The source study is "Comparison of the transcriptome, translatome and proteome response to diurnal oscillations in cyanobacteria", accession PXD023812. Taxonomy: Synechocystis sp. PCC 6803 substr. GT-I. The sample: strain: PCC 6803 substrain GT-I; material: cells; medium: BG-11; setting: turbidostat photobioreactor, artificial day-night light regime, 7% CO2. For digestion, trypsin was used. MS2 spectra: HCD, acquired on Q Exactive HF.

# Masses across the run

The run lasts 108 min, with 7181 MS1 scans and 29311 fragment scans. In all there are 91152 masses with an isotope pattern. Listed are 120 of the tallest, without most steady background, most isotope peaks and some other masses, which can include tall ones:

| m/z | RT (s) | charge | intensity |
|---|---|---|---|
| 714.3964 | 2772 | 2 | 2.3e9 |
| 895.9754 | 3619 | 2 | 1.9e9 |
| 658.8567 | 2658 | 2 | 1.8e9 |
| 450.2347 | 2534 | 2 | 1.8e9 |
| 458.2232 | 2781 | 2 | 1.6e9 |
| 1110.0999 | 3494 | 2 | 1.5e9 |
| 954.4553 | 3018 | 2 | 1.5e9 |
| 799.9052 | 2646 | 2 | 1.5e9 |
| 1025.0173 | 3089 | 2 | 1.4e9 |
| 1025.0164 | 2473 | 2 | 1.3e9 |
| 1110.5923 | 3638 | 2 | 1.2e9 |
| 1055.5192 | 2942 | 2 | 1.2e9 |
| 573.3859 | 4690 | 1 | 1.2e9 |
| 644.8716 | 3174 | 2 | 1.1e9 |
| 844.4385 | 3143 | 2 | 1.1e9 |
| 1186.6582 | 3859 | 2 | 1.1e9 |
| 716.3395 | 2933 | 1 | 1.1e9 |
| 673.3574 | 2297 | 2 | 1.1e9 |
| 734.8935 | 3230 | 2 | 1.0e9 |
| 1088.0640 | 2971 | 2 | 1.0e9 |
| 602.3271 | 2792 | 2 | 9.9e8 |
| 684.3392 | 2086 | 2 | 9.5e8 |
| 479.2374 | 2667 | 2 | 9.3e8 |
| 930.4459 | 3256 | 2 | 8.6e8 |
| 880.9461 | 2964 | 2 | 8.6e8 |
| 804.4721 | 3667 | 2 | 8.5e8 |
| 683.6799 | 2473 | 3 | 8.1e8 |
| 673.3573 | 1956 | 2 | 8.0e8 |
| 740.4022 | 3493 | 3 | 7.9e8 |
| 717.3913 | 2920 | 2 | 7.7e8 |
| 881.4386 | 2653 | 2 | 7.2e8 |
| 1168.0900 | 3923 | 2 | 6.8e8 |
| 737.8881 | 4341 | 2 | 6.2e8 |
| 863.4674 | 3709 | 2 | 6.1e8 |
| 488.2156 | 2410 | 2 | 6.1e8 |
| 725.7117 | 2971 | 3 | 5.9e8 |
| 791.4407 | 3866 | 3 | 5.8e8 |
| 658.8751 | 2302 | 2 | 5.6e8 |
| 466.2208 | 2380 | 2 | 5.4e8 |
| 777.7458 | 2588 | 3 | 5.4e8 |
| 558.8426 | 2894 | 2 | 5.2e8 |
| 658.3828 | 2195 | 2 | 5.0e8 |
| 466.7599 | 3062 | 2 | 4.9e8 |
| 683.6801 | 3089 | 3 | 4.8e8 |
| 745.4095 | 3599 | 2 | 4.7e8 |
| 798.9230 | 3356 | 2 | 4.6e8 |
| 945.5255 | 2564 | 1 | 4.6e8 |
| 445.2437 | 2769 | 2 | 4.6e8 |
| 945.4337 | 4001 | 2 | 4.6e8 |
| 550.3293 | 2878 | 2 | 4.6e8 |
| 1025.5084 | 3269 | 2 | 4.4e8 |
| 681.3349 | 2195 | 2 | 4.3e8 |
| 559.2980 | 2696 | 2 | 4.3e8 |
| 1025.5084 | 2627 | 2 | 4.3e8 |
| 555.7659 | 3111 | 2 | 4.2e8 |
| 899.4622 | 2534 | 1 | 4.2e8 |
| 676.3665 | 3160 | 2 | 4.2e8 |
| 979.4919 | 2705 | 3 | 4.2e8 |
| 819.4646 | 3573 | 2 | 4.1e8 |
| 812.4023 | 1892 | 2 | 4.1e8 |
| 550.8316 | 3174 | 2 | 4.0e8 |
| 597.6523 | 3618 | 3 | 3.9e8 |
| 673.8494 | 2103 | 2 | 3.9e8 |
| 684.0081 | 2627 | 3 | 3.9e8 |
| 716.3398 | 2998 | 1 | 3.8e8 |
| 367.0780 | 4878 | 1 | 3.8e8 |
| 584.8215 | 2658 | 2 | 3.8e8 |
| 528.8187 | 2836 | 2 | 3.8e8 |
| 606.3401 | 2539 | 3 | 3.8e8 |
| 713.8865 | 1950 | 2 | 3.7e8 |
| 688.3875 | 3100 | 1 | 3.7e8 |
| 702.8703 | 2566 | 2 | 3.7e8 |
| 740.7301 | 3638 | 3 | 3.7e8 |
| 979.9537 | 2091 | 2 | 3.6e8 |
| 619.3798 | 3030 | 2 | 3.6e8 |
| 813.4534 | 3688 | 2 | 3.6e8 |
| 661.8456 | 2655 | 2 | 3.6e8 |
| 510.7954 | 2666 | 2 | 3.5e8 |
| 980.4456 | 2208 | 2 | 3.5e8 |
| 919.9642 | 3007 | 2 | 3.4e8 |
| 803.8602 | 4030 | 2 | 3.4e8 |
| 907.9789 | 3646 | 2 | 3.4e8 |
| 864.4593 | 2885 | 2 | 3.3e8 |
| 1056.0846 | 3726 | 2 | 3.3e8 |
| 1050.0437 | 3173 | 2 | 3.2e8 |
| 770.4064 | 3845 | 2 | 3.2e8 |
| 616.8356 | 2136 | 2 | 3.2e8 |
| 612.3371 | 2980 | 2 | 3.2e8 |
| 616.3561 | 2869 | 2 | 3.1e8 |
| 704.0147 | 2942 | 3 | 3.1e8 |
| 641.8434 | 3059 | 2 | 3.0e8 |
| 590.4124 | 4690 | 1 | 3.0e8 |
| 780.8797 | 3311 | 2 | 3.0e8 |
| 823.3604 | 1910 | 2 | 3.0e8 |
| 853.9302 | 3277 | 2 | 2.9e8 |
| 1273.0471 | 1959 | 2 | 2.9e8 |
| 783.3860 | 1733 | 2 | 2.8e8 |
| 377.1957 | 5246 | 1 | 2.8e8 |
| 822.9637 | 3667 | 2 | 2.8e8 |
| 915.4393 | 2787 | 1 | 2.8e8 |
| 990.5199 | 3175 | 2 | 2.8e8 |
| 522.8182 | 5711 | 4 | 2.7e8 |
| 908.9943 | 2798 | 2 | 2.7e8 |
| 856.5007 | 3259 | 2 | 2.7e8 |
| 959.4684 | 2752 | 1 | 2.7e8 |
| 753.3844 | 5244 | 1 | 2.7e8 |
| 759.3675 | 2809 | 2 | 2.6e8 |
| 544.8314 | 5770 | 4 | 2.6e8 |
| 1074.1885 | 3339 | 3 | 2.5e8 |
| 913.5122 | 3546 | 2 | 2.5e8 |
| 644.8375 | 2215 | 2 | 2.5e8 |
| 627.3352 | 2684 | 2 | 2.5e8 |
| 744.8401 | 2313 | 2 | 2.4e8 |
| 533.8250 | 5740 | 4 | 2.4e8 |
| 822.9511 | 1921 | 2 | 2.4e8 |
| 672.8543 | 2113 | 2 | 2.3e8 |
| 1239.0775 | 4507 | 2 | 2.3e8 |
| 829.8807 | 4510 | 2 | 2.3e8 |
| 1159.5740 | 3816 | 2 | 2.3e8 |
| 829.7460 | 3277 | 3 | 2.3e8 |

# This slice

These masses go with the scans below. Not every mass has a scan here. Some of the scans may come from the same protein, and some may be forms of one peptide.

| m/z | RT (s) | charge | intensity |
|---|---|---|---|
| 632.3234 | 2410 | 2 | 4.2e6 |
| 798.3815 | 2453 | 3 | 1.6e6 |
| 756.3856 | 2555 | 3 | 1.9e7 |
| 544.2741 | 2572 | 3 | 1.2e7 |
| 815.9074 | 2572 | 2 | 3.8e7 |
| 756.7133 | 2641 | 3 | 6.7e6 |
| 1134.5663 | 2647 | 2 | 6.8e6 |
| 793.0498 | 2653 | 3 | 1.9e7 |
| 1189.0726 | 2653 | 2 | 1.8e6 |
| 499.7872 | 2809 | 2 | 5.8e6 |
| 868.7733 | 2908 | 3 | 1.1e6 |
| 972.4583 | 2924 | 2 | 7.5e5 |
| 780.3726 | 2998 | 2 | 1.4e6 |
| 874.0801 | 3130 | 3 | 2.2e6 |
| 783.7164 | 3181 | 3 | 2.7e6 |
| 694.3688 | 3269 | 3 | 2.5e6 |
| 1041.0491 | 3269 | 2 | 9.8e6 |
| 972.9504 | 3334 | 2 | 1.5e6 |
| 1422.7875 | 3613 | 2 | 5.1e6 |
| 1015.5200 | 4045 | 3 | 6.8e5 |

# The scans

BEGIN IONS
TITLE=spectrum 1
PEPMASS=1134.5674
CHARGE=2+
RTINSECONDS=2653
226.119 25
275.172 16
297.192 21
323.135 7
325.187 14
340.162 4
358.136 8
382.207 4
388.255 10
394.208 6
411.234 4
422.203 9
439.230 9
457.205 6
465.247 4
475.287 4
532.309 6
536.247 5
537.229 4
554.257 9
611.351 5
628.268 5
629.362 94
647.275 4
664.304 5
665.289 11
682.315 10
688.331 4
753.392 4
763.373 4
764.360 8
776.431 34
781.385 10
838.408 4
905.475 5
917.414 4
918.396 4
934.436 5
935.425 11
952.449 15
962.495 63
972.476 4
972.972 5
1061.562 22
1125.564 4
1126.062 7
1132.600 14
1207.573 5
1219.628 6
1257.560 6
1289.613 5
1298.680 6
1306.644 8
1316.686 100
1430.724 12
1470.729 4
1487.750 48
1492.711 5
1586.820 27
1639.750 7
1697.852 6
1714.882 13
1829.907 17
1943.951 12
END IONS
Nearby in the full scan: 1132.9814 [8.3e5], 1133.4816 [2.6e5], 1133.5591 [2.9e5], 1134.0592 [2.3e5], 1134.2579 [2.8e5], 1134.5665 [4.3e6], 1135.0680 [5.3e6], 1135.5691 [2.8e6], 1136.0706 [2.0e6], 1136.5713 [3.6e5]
Assignments: y3 +GAK = 275.172 | y4 +L = 388.255 | y5 +S = 475.287 | y6 +G = 532.309 | y7 +P = 629.362 | y8 +F = 776.431 | y9 +E = 905.475 | y10 +G = 962.495 | y11 +V = 1061.562 | y12 +A = 1132.600 | y13 +S = 1219.628 | y14 +P = 1316.686 | y15 +N = 1430.724 | y16 +G = 1487.750 | y17 +V = 1586.820 | y18 +Q = 1714.882 | y19 +N[Deamidated] = 1829.907 | y20 +N = 1943.951 | y20^2+ = 972.476 | b3 +GPA = 226.119 | b4 +V = 325.187 | b5 +N = 439.230 | b6 +N[Deamidated] = 554.257 | b7 +Q = 682.315 | b8 +V = 781.385 | b9 +G = 838.408 | b10 +N = 952.449 | b13 +PSA = 1207.573 | b14 +V = 1306.644 | b16 +GE = 1492.711 | y7-H2O = 611.351 | y14-H2O = 1298.680 | y16-NH3 = 1470.729 | y18-NH3 = 1697.852 | b5-NH3 = 422.203 | b6-H2O = 536.247 | b6-NH3 = 537.229 | b7-H2O = 664.304 | b7-NH3 = 665.289 | b8-H2O = 763.373 | b8-NH3 = 764.360 | b10-H2O = 934.436 | b10-NH3 = 935.425 | b14-NH3 = 1289.613 | a4 = 297.192 | a5 = 411.234 | a8 = 753.392 | parent-H2O^2+ = 1125.564 | parent-NH3^2+ = 1126.062 | internal-NN[Deamidated]Q = 358.136 | internal-PAVN = 382.207 | internal-VNN[Deamidated]Q = 457.205 | y20^2+ isotope = 972.972
Best match: GPAVNN[Deamidated]QVGNPSAVGEFPGSLGAK - confident, 99%
Protein: Phycobiliprotein ApcE (apcE, Q55544)

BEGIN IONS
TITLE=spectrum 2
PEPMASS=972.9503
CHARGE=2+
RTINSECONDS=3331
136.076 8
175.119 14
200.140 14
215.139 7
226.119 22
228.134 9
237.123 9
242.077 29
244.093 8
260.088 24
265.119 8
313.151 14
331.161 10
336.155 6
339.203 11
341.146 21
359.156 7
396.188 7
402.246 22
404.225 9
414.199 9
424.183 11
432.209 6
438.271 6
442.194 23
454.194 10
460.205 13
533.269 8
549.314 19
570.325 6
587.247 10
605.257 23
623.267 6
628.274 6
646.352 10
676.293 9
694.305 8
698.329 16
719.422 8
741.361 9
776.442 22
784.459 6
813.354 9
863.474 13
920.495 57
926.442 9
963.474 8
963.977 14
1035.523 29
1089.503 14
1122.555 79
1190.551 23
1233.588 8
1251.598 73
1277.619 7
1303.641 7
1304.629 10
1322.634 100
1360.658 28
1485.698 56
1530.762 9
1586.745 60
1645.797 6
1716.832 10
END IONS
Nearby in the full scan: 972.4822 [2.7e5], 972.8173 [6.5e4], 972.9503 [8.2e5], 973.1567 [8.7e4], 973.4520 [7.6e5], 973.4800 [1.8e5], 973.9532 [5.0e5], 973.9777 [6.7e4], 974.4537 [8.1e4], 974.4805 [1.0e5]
Assignments: y1 +R = 175.119 | y4 +GGL = 402.246 | y5 +F = 549.314 | y7 +GL = 719.422 | y8 +G = 776.442 | y9 +S = 863.474 | y10 +G = 920.495 | y11 +N[Deamidated] = 1035.523 | y12 +S = 1122.555 | y13 +E = 1251.598 | y14 +A = 1322.634 | y15 +Y = 1485.698 | y16 +T = 1586.745 | b3 +N[Deamidated]GS = 260.088 | b4 +V = 359.156 | b5 +T = 460.205 | b6 +Y = 623.267 | b7 +A = 694.305 | y13-H2O = 1233.588 | y14-H2O = 1304.629 | b3-H2O = 242.077 | b4-H2O = 341.146 | b5-H2O = 442.194 | b6-H2O = 605.257 | b7-H2O = 676.293 | a4 = 331.161 | a5 = 432.209 | internal-GGL = 228.134 | internal-TY-CO = 237.123 | internal-TY = 265.119 | internal-TYA = 336.155 | imm Y = 136.076
Best match: N[Deamidated]GSVTYAESN[Deamidated]GSGGLFGGLR - confident, 98%
Protein: Phycobiliprotein ApcE (apcE, Q55544)

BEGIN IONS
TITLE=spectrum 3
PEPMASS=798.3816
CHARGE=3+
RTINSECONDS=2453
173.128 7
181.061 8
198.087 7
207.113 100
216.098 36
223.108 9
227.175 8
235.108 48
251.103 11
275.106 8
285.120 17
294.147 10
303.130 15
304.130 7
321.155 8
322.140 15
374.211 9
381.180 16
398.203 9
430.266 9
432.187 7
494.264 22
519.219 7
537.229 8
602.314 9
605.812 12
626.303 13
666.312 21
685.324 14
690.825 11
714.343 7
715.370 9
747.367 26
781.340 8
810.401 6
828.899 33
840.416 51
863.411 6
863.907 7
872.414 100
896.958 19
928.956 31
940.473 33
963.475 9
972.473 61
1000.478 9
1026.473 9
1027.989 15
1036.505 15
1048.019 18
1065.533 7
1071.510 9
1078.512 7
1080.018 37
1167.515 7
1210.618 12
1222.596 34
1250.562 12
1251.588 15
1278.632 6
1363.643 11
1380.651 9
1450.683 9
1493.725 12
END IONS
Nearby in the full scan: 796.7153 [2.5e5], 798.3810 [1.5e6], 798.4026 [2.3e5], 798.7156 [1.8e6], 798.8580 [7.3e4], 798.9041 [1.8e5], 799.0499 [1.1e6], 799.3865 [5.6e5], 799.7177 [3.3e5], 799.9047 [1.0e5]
Assignments: y2 +M[Oxidation]K = 294.147 | y3 +S = 381.180 | y4 +I = 494.264 | y6 +GD = 666.312 | y7 +N[Deamidated] = 781.340 | y9 +VR = 1036.505 | y11^2+ +SQ = 626.303 | y12 +E = 1380.651 | y12^2+ = 690.825 | y13 +L = 1493.725 | y13^2+ = 747.367 | y14^2+ +Y = 828.899 | y15^2+ +S = 872.414 | y16^2+ +I = 928.956 | y17^2+ +S = 972.473 | y19^2+ +SQ = 1080.018 | b2 +AY = 235.108 | b3 +S = 322.140 | b5 +QS = 537.229 | y4-CH4SO = 430.266 | y6-CH4SO = 602.314 | y13-CH4SO^2+ = 715.370 | y15-CH4SO^2+ = 840.416 | y15-H2O^2+ = 863.411 | y15-NH3^2+ = 863.907 | y16-CH4SO^2+ = 896.958 | y17-CH4SO^2+ = 940.473 | y17-H2O^2+ = 963.475 | y18-NH3^2+ = 1027.989 | y19-CH4SO^2+ = 1048.019 | y19-NH3^2+ = 1071.510 | b3-H2O = 304.130 | b4-H2O = 432.187 | b5-H2O = 519.219 | a2 = 207.113 | internal-SQ-H2O = 198.087 | internal-SQ = 216.098 | internal-YS-CO = 223.108 | internal-YS = 251.103 | internal-SQS-H2O = 285.120 | internal-SQS = 303.130
Best match: AYSQSISYLESQVRN[Deamidated]GDISM[Oxidation]K - confident, 98%
Protein: Phycobiliprotein ApcE (apcE, Q55544)

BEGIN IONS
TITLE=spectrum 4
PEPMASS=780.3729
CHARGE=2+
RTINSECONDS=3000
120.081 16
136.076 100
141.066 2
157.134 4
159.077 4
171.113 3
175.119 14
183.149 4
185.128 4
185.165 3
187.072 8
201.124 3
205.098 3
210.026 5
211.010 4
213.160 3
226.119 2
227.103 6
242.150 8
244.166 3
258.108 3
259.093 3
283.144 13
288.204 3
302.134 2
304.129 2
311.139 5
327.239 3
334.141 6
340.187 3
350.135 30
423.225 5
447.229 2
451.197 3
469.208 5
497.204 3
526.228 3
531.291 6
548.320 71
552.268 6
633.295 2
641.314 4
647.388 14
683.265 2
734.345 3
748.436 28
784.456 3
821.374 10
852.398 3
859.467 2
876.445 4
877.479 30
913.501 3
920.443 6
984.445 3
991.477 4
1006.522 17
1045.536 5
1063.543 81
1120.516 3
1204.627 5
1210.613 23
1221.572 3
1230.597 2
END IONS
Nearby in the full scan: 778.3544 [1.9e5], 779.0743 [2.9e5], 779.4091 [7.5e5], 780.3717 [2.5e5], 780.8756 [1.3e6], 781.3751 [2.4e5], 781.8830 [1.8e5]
Assignments: y1 +R = 175.119 | y2 +L = 288.204 | y4 +PY = 548.320 | y5 +V = 647.388 | y6 +T = 748.436 | y7 +E = 877.479 | y8 +E = 1006.522 | y9 +G = 1063.543 | y10 +F = 1210.613 | b2 +AD = 187.072 | b3 +Y = 350.135 | b4 +F = 497.204 | b6 +GE = 683.265 | y4-NH3 = 531.291 | y7-H2O = 859.467 | y9-H2O = 1045.536 | a2 = 159.077 | a4 = 469.208 | internal-TV = 201.124 | internal-FG = 205.098 | internal-EE = 259.093 | internal-YF-CO = 283.144 | internal-YF = 311.139 | internal-FGE = 334.141 | imm F = 120.081 | imm Y = 136.076
Best match: ADYFGEETVPYLR - confident, 99%
Protein: Phycobiliprotein ApcE (apcE, Q55544)

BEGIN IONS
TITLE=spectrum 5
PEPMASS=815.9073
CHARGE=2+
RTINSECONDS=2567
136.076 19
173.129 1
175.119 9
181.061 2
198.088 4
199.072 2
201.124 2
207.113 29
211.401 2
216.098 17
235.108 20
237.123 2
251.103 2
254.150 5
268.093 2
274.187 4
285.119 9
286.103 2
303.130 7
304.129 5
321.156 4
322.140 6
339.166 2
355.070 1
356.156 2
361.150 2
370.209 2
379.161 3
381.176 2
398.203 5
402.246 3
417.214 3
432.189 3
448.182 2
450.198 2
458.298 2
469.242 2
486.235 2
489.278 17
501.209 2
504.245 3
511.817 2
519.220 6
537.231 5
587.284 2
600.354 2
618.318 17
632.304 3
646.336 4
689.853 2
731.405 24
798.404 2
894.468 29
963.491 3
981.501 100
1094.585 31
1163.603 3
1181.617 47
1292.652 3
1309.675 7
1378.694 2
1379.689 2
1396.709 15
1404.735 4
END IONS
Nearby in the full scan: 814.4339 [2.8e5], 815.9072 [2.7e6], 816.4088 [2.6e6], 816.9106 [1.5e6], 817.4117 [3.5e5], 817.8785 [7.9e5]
Compared with scan 3, the neutral mass is about 762.32 Da lighter. The peaks in common include that scan's b2, b3 and b5. Moved by the same mass: scan 3's y9 to 274.187 (y2 here), y12 to 618.318 (y5 here), y13 to 731.405 (y6 here).
Assignments: y1 +R = 175.119 | y2 +V = 274.187 | y3 +Q = 402.246 | y4 +S = 489.278 | y5 +E = 618.318 | y6 +L = 731.405 | y7 +Y = 894.468 | y8 +S = 981.501 | y9 +I = 1094.585 | y10 +S = 1181.617 | y11 +Q = 1309.675 | y12 +S = 1396.709 | b2 +AY = 235.108 | b3 +S = 322.140 | b4 +Q = 450.198 | b5 +S = 537.231 | y8-H2O = 963.491 | y10-H2O = 1163.603 | y11-NH3 = 1292.652 | y11-H2O^2+ = 646.336 | y12-H2O = 1378.694 | y12-NH3 = 1379.689 | y12-H2O^2+ = 689.853 | b3-H2O = 304.129 | b4-H2O = 432.189 | b5-H2O = 519.220 | b6-H2O = 632.304 | a2 = 207.113 | internal-SI-CO = 173.129 | internal-SQ-H2O = 198.088 | internal-SI = 201.124 | internal-SQ = 216.098 | internal-YS = 251.103 | internal-SQS-H2O = 285.119 | internal-SQS = 303.130 | internal-YSQ-H2O = 361.150 | internal-YSQ = 379.161 | imm Y = 136.076
Best match: AYSQSISYLESQVR - confident, 99%
Protein: Phycobiliprotein ApcE (apcE, Q55544)

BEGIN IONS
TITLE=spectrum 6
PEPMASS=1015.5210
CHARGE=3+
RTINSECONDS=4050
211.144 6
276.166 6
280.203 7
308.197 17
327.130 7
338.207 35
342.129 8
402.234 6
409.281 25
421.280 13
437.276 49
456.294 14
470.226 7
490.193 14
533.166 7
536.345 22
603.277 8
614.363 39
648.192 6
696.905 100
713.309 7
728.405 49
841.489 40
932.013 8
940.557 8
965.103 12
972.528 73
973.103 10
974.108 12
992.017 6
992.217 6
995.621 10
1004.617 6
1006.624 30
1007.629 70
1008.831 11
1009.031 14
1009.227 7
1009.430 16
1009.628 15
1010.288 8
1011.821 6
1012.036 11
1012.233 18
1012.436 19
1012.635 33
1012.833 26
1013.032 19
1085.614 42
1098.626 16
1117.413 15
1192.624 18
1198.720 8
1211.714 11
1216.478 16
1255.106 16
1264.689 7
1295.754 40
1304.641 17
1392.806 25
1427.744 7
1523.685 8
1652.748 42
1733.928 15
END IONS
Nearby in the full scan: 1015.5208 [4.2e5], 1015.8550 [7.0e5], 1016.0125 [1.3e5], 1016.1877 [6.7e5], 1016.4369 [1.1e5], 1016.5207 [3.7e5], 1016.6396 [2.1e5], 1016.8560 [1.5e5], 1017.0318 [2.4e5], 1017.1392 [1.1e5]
Assignments: y2 +TR = 276.166 | y5 +PQI = 614.363 | y6 +N = 728.405 | y7 +I = 841.489 | y8 +M = 972.528 | y9 +I = 1085.614 | y11 +PL = 1295.754 | y12 +P = 1392.806 | y12^2+ = 696.905 | y15 +PDE = 1733.928 | y21^2+ = 1255.106 | y22^2+ +V = 1304.641 | b3 +[Gln->pyro-Glu]-QLL = 338.207 | b4 +V = 437.276 | b5 +V = 536.345 | b14 = 1652.748 | a4 = 409.281 | internal-PL = 211.144 | internal-PPL = 308.197 | internal-PDE = 342.129 | internal-PPLI = 421.280 | internal-KPDE = 470.226 | internal-DC[Carbamidomethyl]EQ = 533.166
Best match: [Gln->pyro-Glu]-QLLVVDC[Carbamidomethyl]EQDKPDEPPLIMINPQITR - confident, 99%
Protein: Peptide deformylase (def, P73441)

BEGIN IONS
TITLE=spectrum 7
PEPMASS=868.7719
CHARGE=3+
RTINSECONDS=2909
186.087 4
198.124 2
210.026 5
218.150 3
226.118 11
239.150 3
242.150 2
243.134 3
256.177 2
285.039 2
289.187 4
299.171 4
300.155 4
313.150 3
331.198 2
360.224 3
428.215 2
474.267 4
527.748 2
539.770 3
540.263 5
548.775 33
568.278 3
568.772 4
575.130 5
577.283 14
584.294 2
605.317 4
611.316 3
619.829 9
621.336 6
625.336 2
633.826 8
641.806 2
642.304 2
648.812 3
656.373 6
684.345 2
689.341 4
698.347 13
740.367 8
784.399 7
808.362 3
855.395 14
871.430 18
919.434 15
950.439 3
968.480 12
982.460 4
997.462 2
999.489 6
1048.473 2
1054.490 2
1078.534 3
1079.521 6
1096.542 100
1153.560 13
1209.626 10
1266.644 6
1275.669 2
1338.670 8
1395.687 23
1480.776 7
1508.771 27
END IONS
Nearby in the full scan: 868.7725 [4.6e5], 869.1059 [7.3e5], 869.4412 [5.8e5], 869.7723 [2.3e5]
Assignments: y2 +AK = 218.150 | y3 +A = 289.187 | y4 +A = 360.224 | y5 +N = 474.267 | y6 +F = 621.336 | y7 +Y = 784.399 | y8 +S = 871.430 | y9 +Q = 999.489 | y11 +LP = 1209.626 | y11^2+ = 605.317 | y12 +E = 1338.670 | b2 +VR = 256.177 | b6 = 625.336 | b7 +N[Deamidated] = 740.367 | b8 +D = 855.395 | b9 +I = 968.480 | b10 +Q = 1096.542 | b10^2+ = 548.775 | b11 +G = 1153.560 | b11^2+ = 577.283 | b12 +L = 1266.644 | b12^2+ = 633.826 | b13 +E = 1395.687 | b13^2+ = 698.347 | b14 +L = 1508.771 | y9-NH3 = 982.460 | b2-NH3 = 239.150 | b10-H2O = 1078.534 | b10-NH3 = 1079.521 | b10-H2O^2+ = 539.770 | b10-NH3^2+ = 540.263 | b11-H2O^2+ = 568.278 | b11-NH3^2+ = 568.772 | b13-H2O^2+ = 689.341 | a14 = 1480.776 | internal-QG = 186.087 | internal-PQ-CO = 198.124 | internal-PQ = 226.118 | internal-IQ = 242.150 | internal-LE = 243.134 | internal-IQG = 299.171 | internal-GLE = 300.155 | internal-PQS = 313.150 | internal-QGLE = 428.215
Best match: VRQGPSN[Deamidated]DIQGLELPQSYFNAAAK - fairly confident, 95%
Protein: Phycobiliprotein ApcE (apcE, Q55544)

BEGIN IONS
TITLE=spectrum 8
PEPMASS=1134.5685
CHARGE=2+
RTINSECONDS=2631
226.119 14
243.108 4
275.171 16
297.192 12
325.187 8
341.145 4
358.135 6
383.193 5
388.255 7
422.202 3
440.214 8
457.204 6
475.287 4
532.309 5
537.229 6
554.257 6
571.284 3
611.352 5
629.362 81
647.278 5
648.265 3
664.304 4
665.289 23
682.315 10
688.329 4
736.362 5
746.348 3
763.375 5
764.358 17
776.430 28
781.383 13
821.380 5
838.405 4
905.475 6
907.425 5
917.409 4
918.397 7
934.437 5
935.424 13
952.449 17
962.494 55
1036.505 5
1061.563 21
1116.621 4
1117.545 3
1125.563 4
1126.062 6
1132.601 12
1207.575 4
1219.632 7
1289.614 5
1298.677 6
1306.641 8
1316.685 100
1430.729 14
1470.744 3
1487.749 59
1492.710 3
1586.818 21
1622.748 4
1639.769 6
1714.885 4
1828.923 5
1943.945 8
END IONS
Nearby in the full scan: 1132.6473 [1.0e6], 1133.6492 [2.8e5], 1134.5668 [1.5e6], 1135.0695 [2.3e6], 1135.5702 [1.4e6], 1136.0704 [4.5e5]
The same precursor as scan 1 and at about the same time. A modification may sit on another residue here, which would move the fragments between the two sites. Recurring here: that scan's y12, y13, y14, y15, y16, y17, y18 and y20.
Assignments: y3 +GAK = 275.171 | y4 +L = 388.255 | y5 +S = 475.287 | y6 +G = 532.309 | y7 +P = 629.362 | y8 +F = 776.430 | y9 +E = 905.475 | y10 +G = 962.494 | y11 +V = 1061.563 | y12 +A = 1132.601 | y13 +S = 1219.632 | y14 +P = 1316.685 | y15 +N = 1430.729 | y16 +G = 1487.749 | y17 +V = 1586.818 | y18 +Q = 1714.885 | y19 +N = 1828.923 | y20 +N[Deamidated] = 1943.945 | b3 +GPA = 226.119 | b4 +V = 325.187 | b5 +N[Deamidated] = 440.214 | b6 +N = 554.257 | b7 +Q = 682.315 | b8 +V = 781.383 | b9 +G = 838.405 | b10 +N = 952.449 | b13 +PSA = 1207.575 | b14 +V = 1306.641 | b16 +GE = 1492.710 | b17 +F = 1639.769 | y7-H2O = 611.352 | y14-H2O = 1298.677 | b5-H2O = 422.202 | b6-NH3 = 537.229 | b7-H2O = 664.304 | b7-NH3 = 665.289 | b8-H2O = 763.375 | b8-NH3 = 764.358 | b9-NH3 = 821.380 | b10-H2O = 934.437 | b10-NH3 = 935.424 | b14-NH3 = 1289.614 | b17-NH3 = 1622.748 | a4 = 297.192 | parent-H2O^2+ = 1125.563 | parent-NH3^2+ = 1126.062 | internal-NQ = 243.108 | internal-N[Deamidated]NQ = 358.135 | internal-PAVN[Deamidated] = 383.193 | internal-VN[Deamidated]NQ = 457.204
Best match: GPAVN[Deamidated]NQVGNPSAVGEFPGSLGAK - confident, 99%
Protein: Phycobiliprotein ApcE (apcE, Q55544)

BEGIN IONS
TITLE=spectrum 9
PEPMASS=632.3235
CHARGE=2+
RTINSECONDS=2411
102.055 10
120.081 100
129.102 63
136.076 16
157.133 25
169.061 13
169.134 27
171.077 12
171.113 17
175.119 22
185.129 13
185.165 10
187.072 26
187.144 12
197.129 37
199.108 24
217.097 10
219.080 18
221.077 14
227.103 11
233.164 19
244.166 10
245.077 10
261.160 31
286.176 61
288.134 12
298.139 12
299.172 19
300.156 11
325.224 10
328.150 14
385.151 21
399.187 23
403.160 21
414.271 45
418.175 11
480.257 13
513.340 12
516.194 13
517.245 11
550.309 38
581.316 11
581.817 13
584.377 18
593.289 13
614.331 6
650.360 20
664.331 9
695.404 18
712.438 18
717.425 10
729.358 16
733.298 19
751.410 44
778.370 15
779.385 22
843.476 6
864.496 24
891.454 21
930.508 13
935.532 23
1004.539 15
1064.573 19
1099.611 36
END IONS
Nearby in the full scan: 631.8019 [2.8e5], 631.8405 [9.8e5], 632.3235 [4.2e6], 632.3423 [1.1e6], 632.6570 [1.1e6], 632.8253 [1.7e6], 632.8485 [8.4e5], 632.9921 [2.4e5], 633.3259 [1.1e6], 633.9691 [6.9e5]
Assignments: y3 +PVA = 286.176 | y4 +K = 414.271 | y5 +V = 513.340 | y6 +A = 584.377 | y7 +Q = 712.438 | y8 +M = 843.476 | y9 +S = 930.508 | b2 +EG = 187.072 | y2-H2O = 171.113 | y7-NH3 = 695.404 | b2-H2O = 169.061 | b4-H2O = 403.160 | b7-H2O = 733.298 | a1 = 102.055 | internal-QAV = 299.172 | internal-VKP = 325.224 | internal-SMQA = 418.175 | imm F = 120.081
Best match: EGFSMQAVKPVA - confident, 99%
Protein: Peptide deformylase (def, P73441)

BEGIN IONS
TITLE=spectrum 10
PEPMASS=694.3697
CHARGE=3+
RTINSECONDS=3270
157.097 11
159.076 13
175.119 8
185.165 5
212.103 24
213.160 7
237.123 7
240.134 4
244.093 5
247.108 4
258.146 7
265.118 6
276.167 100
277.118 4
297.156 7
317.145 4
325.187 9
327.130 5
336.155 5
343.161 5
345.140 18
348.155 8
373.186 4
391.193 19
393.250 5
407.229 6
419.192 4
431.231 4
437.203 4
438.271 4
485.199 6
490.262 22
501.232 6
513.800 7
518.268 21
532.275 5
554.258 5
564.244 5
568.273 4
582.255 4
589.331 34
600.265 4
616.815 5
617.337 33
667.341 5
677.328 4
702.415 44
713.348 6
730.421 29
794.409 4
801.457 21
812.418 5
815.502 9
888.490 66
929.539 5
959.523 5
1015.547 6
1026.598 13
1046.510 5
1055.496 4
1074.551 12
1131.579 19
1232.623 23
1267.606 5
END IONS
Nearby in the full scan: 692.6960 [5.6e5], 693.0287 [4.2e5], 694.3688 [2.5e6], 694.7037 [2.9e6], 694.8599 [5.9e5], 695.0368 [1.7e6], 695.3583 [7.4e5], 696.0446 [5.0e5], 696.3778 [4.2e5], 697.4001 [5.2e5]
Assignments: y1 +R = 175.119 | y2 +T = 276.167 | y3 +N[Deamidated] = 391.193 | y4 +V = 490.262 | y5 +V = 589.331 | y6 +I = 702.415 | y7 +I = 815.502 | y8 +N = 929.539 | y9 +P = 1026.598 | y9^2+ = 513.800 | y18^2+ = 959.523 | b2 +YT = 265.118 | b5 +TYA = 600.265 | b6 +I = 713.348 | b7 +V = 812.418 | b10 +AGD = 1055.496 | y3-H2O = 373.186 | b2-H2O = 247.108 | b3-H2O = 348.155 | b5-H2O = 582.255 | b7-H2O = 794.409 | a2 = 237.123 | internal-IV-CO = 185.165 | internal-PN = 212.103 | internal-IV = 213.160 | internal-AGD = 244.093 | internal-PNI = 325.187 | internal-DPN = 327.130 | internal-TYA = 336.155 | internal-VAGD = 343.161 | internal-TTYA = 437.203 | internal-PNII = 438.271
Best match: YTTYAIVAGDPNIIVVN[Deamidated]TR - confident, 98%
Protein: Phycobiliprotein ApcE (apcE, Q55544)

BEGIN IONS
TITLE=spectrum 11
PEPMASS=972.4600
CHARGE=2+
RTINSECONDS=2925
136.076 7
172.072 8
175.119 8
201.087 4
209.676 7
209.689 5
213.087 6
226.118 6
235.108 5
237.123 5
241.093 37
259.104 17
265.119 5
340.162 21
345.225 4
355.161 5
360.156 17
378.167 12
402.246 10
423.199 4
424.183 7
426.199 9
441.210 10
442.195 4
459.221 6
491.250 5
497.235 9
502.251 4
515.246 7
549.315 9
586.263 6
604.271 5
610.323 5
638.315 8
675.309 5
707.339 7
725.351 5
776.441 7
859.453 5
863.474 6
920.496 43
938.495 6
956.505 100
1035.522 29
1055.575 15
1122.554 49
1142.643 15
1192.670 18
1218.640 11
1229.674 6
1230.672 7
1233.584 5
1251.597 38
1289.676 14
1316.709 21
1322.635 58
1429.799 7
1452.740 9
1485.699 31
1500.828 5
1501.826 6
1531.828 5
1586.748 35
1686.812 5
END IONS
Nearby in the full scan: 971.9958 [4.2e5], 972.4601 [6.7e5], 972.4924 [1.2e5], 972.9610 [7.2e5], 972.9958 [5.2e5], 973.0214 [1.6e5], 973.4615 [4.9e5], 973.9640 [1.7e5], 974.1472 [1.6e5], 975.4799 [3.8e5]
Against scan 2, the neutral mass is about 0.98 Da lighter. Shared peaks include scan 2's y9, y10, y11, y12, y13, y14, y15 and y16. Shifted by that mass: that scan's b3 to 259.104, b5 to 459.221.
Assignments: y1 +R = 175.119 | y3 +GL = 345.225 | y4 +G = 402.246 | y5 +F = 549.315 | y8 +GGL = 776.441 | y9 +S = 863.474 | y10 +G = 920.496 | y11 +N[Deamidated] = 1035.522 | y12 +S = 1122.554 | y13 +E = 1251.597 | y14 +A = 1322.635 | y15 +Y = 1485.699 | y16 +T = 1586.748 | b2 +NG = 172.072 | b3 +S = 259.104 | b5 +VT = 459.221 | y13-H2O = 1233.584 | b3-H2O = 241.093 | b4-H2O = 340.162 | b5-H2O = 441.210 | b5-NH3 = 442.195 | b6-H2O = 604.271 | b7-H2O = 675.309 | internal-AE = 201.087 | internal-YA = 235.108 | internal-TY-CO = 237.123 | internal-TY = 265.119 | imm Y = 136.076
Best match: NGSVTYAESN[Deamidated]GSGGLFGGLR - confident, 99%
Protein: Phycobiliprotein ApcE (apcE, Q55544)

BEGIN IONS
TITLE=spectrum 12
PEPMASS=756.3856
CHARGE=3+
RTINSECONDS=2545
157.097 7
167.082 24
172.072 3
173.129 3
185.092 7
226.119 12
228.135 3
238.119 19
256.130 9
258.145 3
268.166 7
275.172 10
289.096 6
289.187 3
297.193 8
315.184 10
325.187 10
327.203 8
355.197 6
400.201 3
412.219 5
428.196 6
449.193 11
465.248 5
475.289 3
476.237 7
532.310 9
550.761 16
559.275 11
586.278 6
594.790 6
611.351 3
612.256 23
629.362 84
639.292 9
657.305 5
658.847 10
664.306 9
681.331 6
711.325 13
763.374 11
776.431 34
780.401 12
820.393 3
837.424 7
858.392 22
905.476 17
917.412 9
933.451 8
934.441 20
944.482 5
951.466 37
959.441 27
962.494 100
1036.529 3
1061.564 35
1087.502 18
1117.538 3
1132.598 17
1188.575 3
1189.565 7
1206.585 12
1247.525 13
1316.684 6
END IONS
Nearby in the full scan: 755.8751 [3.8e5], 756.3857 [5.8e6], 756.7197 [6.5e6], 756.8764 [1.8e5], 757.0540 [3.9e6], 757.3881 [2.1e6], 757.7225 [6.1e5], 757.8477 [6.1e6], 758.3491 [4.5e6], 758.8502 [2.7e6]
Compared with scan 1, the neutral mass is about 0.99 Da lighter. Shared peaks include scan 1's y6, y7, y8, y9, y10, y11, y12 and y14. Shifted by that mass: that scan's b7 to 681.331, b8 to 780.401, b9 to 837.424, b10 to 951.466, b13 to 1206.585.
Assignments: y3 +GAK = 275.172 | y5 +SL = 475.289 | y6 +G = 532.310 | y7 +P = 629.362 | y7^2+ = 315.184 | y8 +F = 776.431 | y9 +E = 905.476 | y10 +G = 962.494 | y11 +V = 1061.564 | y12 +A = 1132.598 | y14 +PS = 1316.684 | y14^2+ = 658.847 | b3 +GPA = 226.119 | b4 +V = 325.187 | b7 +NNQ = 681.331 | b8 +V = 780.401 | b9 +G = 837.424 | b10 +N = 951.466 | b13 +PSA = 1206.585 | y3-NH3 = 258.145 | y7-H2O = 611.351 | y10-H2O = 944.482 | b7-NH3 = 664.306 | b8-NH3 = 763.374 | b9-NH3 = 820.393 | b10-H2O = 933.451 | b10-NH3 = 934.441 | b12-H2O = 1117.538 | b13-H2O = 1188.575 | b13-NH3 = 1189.565 | a4 = 297.193 | internal-VG = 157.097 | internal-PS-H2O = 167.082 | internal-GN = 172.072 | internal-PS = 185.092 | internal-QV = 228.135 | internal-PSA-H2O = 238.119 | internal-PSA = 256.130 | internal-PAV = 268.166 | internal-PSAV = 355.197 | internal-PSAVG = 412.219
Best match: GPAVNNQVGNPSAVGEFPGSLGAK - confident, 99%
Protein: Phycobiliprotein ApcE (apcE, Q55544)

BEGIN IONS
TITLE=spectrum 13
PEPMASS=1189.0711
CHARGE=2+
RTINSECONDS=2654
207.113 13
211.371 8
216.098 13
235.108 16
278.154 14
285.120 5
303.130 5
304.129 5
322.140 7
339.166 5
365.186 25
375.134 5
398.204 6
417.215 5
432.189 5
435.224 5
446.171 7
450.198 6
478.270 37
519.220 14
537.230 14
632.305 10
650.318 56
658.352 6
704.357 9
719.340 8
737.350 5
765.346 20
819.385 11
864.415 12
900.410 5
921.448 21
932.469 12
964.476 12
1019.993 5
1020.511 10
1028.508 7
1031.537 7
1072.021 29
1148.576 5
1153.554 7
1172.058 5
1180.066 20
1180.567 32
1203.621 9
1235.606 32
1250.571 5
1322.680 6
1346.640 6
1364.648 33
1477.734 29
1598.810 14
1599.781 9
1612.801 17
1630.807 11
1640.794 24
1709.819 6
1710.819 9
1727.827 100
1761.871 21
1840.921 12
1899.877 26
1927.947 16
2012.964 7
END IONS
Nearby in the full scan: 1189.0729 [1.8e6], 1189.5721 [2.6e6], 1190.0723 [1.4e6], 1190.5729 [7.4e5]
Compared with scan 3, the neutral mass is about 16.00 Da lighter. Recurring here: that scan's b2, b3 and b5. Shifted by that mass: scan 3's y2 to 278.154, y3 to 365.186, y4 to 478.270, y7 to 765.346, y9 to 1020.511.
Assignments: y2 +MK = 278.154 | y3 +S = 365.186 | y4 +I = 478.270 | y7 +N[Deamidated]GD = 765.346 | y8 +R = 921.448 | y9 +V = 1020.511 | y10 +Q = 1148.576 | y11 +S = 1235.606 | y12 +E = 1364.648 | y13 +L = 1477.734 | y14 +Y = 1640.794 | y16 +IS = 1840.921 | y17 +S = 1927.947 | y17^2+ = 964.476 | y18^2+ +Q = 1028.508 | y19^2+ +S = 1072.021 | y20^2+ +Y = 1153.554 | b2 +AY = 235.108 | b3 +S = 322.140 | b4 +Q = 450.198 | b5 +S = 537.230 | b6 +I = 650.318 | b7 +S = 737.350 | b8 +Y = 900.410 | b14 = 1612.801 | b15 +N[Deamidated] = 1727.827 | b15^2+ = 864.415 | b17 +GD = 1899.877 | b18 +I = 2012.964 | y12-H2O = 1346.640 | y18-NH3^2+ = 1019.993 | b3-H2O = 304.129 | b4-H2O = 432.189 | b5-H2O = 519.220 | b6-H2O = 632.305 | b7-H2O = 719.340 | b15-H2O = 1709.819 | a2 = 207.113 | parent-H2O^2+ = 1180.066 | parent-NH3^2+ = 1180.567 | internal-SQ = 216.098 | internal-SQS-H2O = 285.120 | internal-SQS = 303.130 | b15-H2O isotope = 1710.819
Best match: AYSQSISYLESQVRN[Deamidated]GDISMK - fairly confident, 85%
Protein: Phycobiliprotein ApcE (apcE, Q55544)

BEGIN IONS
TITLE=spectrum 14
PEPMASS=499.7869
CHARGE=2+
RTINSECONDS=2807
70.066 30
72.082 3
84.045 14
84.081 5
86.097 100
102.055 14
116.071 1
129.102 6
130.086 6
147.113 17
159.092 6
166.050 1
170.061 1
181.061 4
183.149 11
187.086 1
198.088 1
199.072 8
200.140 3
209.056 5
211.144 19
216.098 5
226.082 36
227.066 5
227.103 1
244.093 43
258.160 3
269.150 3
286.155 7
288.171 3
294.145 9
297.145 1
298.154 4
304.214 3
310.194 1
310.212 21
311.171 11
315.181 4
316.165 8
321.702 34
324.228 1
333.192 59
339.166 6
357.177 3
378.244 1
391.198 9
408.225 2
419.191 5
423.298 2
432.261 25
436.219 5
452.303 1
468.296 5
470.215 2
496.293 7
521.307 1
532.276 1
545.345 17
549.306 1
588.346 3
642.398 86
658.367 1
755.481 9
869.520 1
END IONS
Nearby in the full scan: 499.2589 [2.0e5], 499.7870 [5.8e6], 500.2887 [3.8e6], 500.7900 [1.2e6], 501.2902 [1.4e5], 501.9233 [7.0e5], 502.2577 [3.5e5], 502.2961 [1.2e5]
Assignments: y1 +K = 147.113 | y2 +W = 333.192 | y3 +V = 432.261 | y4 +L = 545.345 | y5 +P = 642.398 | y5^2+ = 321.702 | y6 +L = 755.481 | y6^2+ = 378.244 | y7 +N = 869.520 | b2 +EN = 244.093 | b3 +L = 357.177 | y1-H2O = 129.102 | y1-NH3 = 130.086 | y2-H2O = 315.181 | y2-NH3 = 316.165 | b2-H2O = 226.082 | b2-NH3 = 227.066 | b3-H2O = 339.166 | b4-H2O = 436.219 | b5-H2O = 549.306 | a1 = 102.055 | a2 = 216.098 | internal-LP-CO = 183.149 | internal-LP = 211.144 | internal-VW-CO = 258.160 | internal-VW = 286.155 | internal-PLV = 310.212 | internal-LPL = 324.228 | internal-LPLV = 423.298 | internal-PLVW = 496.293 | imm P = 70.066 | imm V = 72.082 | imm E-H2O = 84.045 | imm K-NH3 = 84.081 | imm L/I = 86.097 | imm W = 159.092
Best match: ENLPLVWK - confident, 99%
Protein: Aldehyde decarbonylase (sll0208, Q55688)

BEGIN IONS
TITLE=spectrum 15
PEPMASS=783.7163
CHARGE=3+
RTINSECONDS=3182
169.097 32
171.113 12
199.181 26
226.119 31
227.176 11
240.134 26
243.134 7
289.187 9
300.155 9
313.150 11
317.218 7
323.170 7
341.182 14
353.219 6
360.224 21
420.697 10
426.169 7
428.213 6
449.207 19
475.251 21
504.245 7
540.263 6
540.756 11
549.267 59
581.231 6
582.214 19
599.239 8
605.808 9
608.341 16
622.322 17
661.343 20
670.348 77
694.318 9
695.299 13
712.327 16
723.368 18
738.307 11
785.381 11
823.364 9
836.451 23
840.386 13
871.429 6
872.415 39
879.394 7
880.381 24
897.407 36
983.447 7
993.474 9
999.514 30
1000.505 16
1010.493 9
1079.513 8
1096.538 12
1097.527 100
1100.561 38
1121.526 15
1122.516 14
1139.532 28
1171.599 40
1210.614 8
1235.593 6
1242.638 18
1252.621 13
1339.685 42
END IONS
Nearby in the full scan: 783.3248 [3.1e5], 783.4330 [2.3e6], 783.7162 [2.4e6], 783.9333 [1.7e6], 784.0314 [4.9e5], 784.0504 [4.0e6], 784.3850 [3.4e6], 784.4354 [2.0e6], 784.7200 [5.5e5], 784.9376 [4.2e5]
Assignments: y3 +AAK = 289.187 | y4 +A = 360.224 | y5 +N[Deamidated] = 475.251 | y6 +F = 622.322 | y7 +Y = 785.381 | y8 +S = 872.415 | y10 +PQ = 1097.527 | y10^2+ = 549.267 | y11 +L = 1210.614 | y11^2+ = 605.808 | b6 = 599.239 | b7 +I = 712.327 | b8 +Q = 840.386 | b9 +G = 897.407 | b10 +L = 1010.493 | b11 +E = 1139.532 | b12 +L = 1252.621 | y9-NH3 = 983.447 | y10-H2O = 1079.513 | y10-H2O^2+ = 540.263 | y10-NH3^2+ = 540.756 | b6-H2O = 581.231 | b6-NH3 = 582.214 | b7-H2O = 694.318 | b7-NH3 = 695.299 | b8-NH3 = 823.364 | b9-H2O = 879.394 | b9-NH3 = 880.381 | b11-H2O = 1121.526 | b11-NH3 = 1122.516 | b12-NH3 = 1235.593 | internal-GL = 171.113 | internal-PQ = 226.119 | internal-LE = 243.134 | internal-GLE = 300.155 | internal-PQS = 313.150 | internal-YFN[Deamidated] = 426.169 | internal-QGLE = 428.213 | internal-PQSYFN[Deamidated] = 738.307
Best match: QGPSNDIQGLELPQSYFN[Deamidated]AAAK - confident, 99%
Protein: Phycobiliprotein ApcE (apcE, Q55544)

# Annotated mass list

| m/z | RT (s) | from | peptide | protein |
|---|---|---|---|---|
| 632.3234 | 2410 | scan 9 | EGFSMQAVKPVA | def |
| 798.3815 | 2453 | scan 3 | AYSQSISYLESQVRN[Deamidated]GDISM[Oxidation]K | apcE |
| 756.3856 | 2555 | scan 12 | GPAVNNQVGNPSAVGEFPGSLGAK | apcE |
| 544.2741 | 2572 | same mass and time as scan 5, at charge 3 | AYSQSISYLESQVR | apcE |
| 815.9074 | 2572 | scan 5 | AYSQSISYLESQVR | apcE |
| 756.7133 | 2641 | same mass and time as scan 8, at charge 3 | GPAVN[Deamidated]NQVGNPSAVGEFPGSLGAK | apcE |
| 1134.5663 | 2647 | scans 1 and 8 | GPAVNN[Deamidated]QVGNPSAVGEFPGSLGAK | apcE |
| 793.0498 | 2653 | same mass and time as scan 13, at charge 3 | AYSQSISYLESQVRN[Deamidated]GDISMK | apcE |
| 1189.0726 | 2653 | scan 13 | AYSQSISYLESQVRN[Deamidated]GDISMK | apcE |
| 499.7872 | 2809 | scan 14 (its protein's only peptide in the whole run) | ENLPLVWK | sll0208 (rests on one peptide) |
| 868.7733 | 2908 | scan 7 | VRQGPSN[Deamidated]DIQGLELPQSYFNAAAK | apcE |
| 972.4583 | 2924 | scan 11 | NGSVTYAESN[Deamidated]GSGGLFGGLR | apcE |
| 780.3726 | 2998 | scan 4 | ADYFGEETVPYLR | apcE |
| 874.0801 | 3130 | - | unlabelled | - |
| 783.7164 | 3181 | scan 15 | QGPSNDIQGLELPQSYFN[Deamidated]AAAK | apcE |
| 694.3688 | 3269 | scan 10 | YTTYAIVAGDPNIIVVN[Deamidated]TR | apcE |
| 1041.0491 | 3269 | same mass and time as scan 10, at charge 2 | YTTYAIVAGDPNIIVVN[Deamidated]TR | apcE |
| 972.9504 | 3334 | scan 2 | N[Deamidated]GSVTYAESN[Deamidated]GSGGLFGGLR | apcE |
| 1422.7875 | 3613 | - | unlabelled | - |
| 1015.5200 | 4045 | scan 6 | [Gln->pyro-Glu]-QLLVVDC[Carbamidomethyl]EQDKPDEPPLIMINPQITR | def |

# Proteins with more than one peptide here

- Scans 1, 2, 3, 4, 5, 7, 8, 10, 11, 12, 13 and 15: 8 peptides of Phycobiliprotein ApcE (apcE, Q55544). These scans cover residues 104-123, 162-180, 240-263, 297-317, 387-399 and 488-511 of its 896 residues.
- Scans 6 and 9: 2 peptides of Peptide deformylase (def, P73441). These scans cover residues 70-95 and 176-187 of its 187 residues.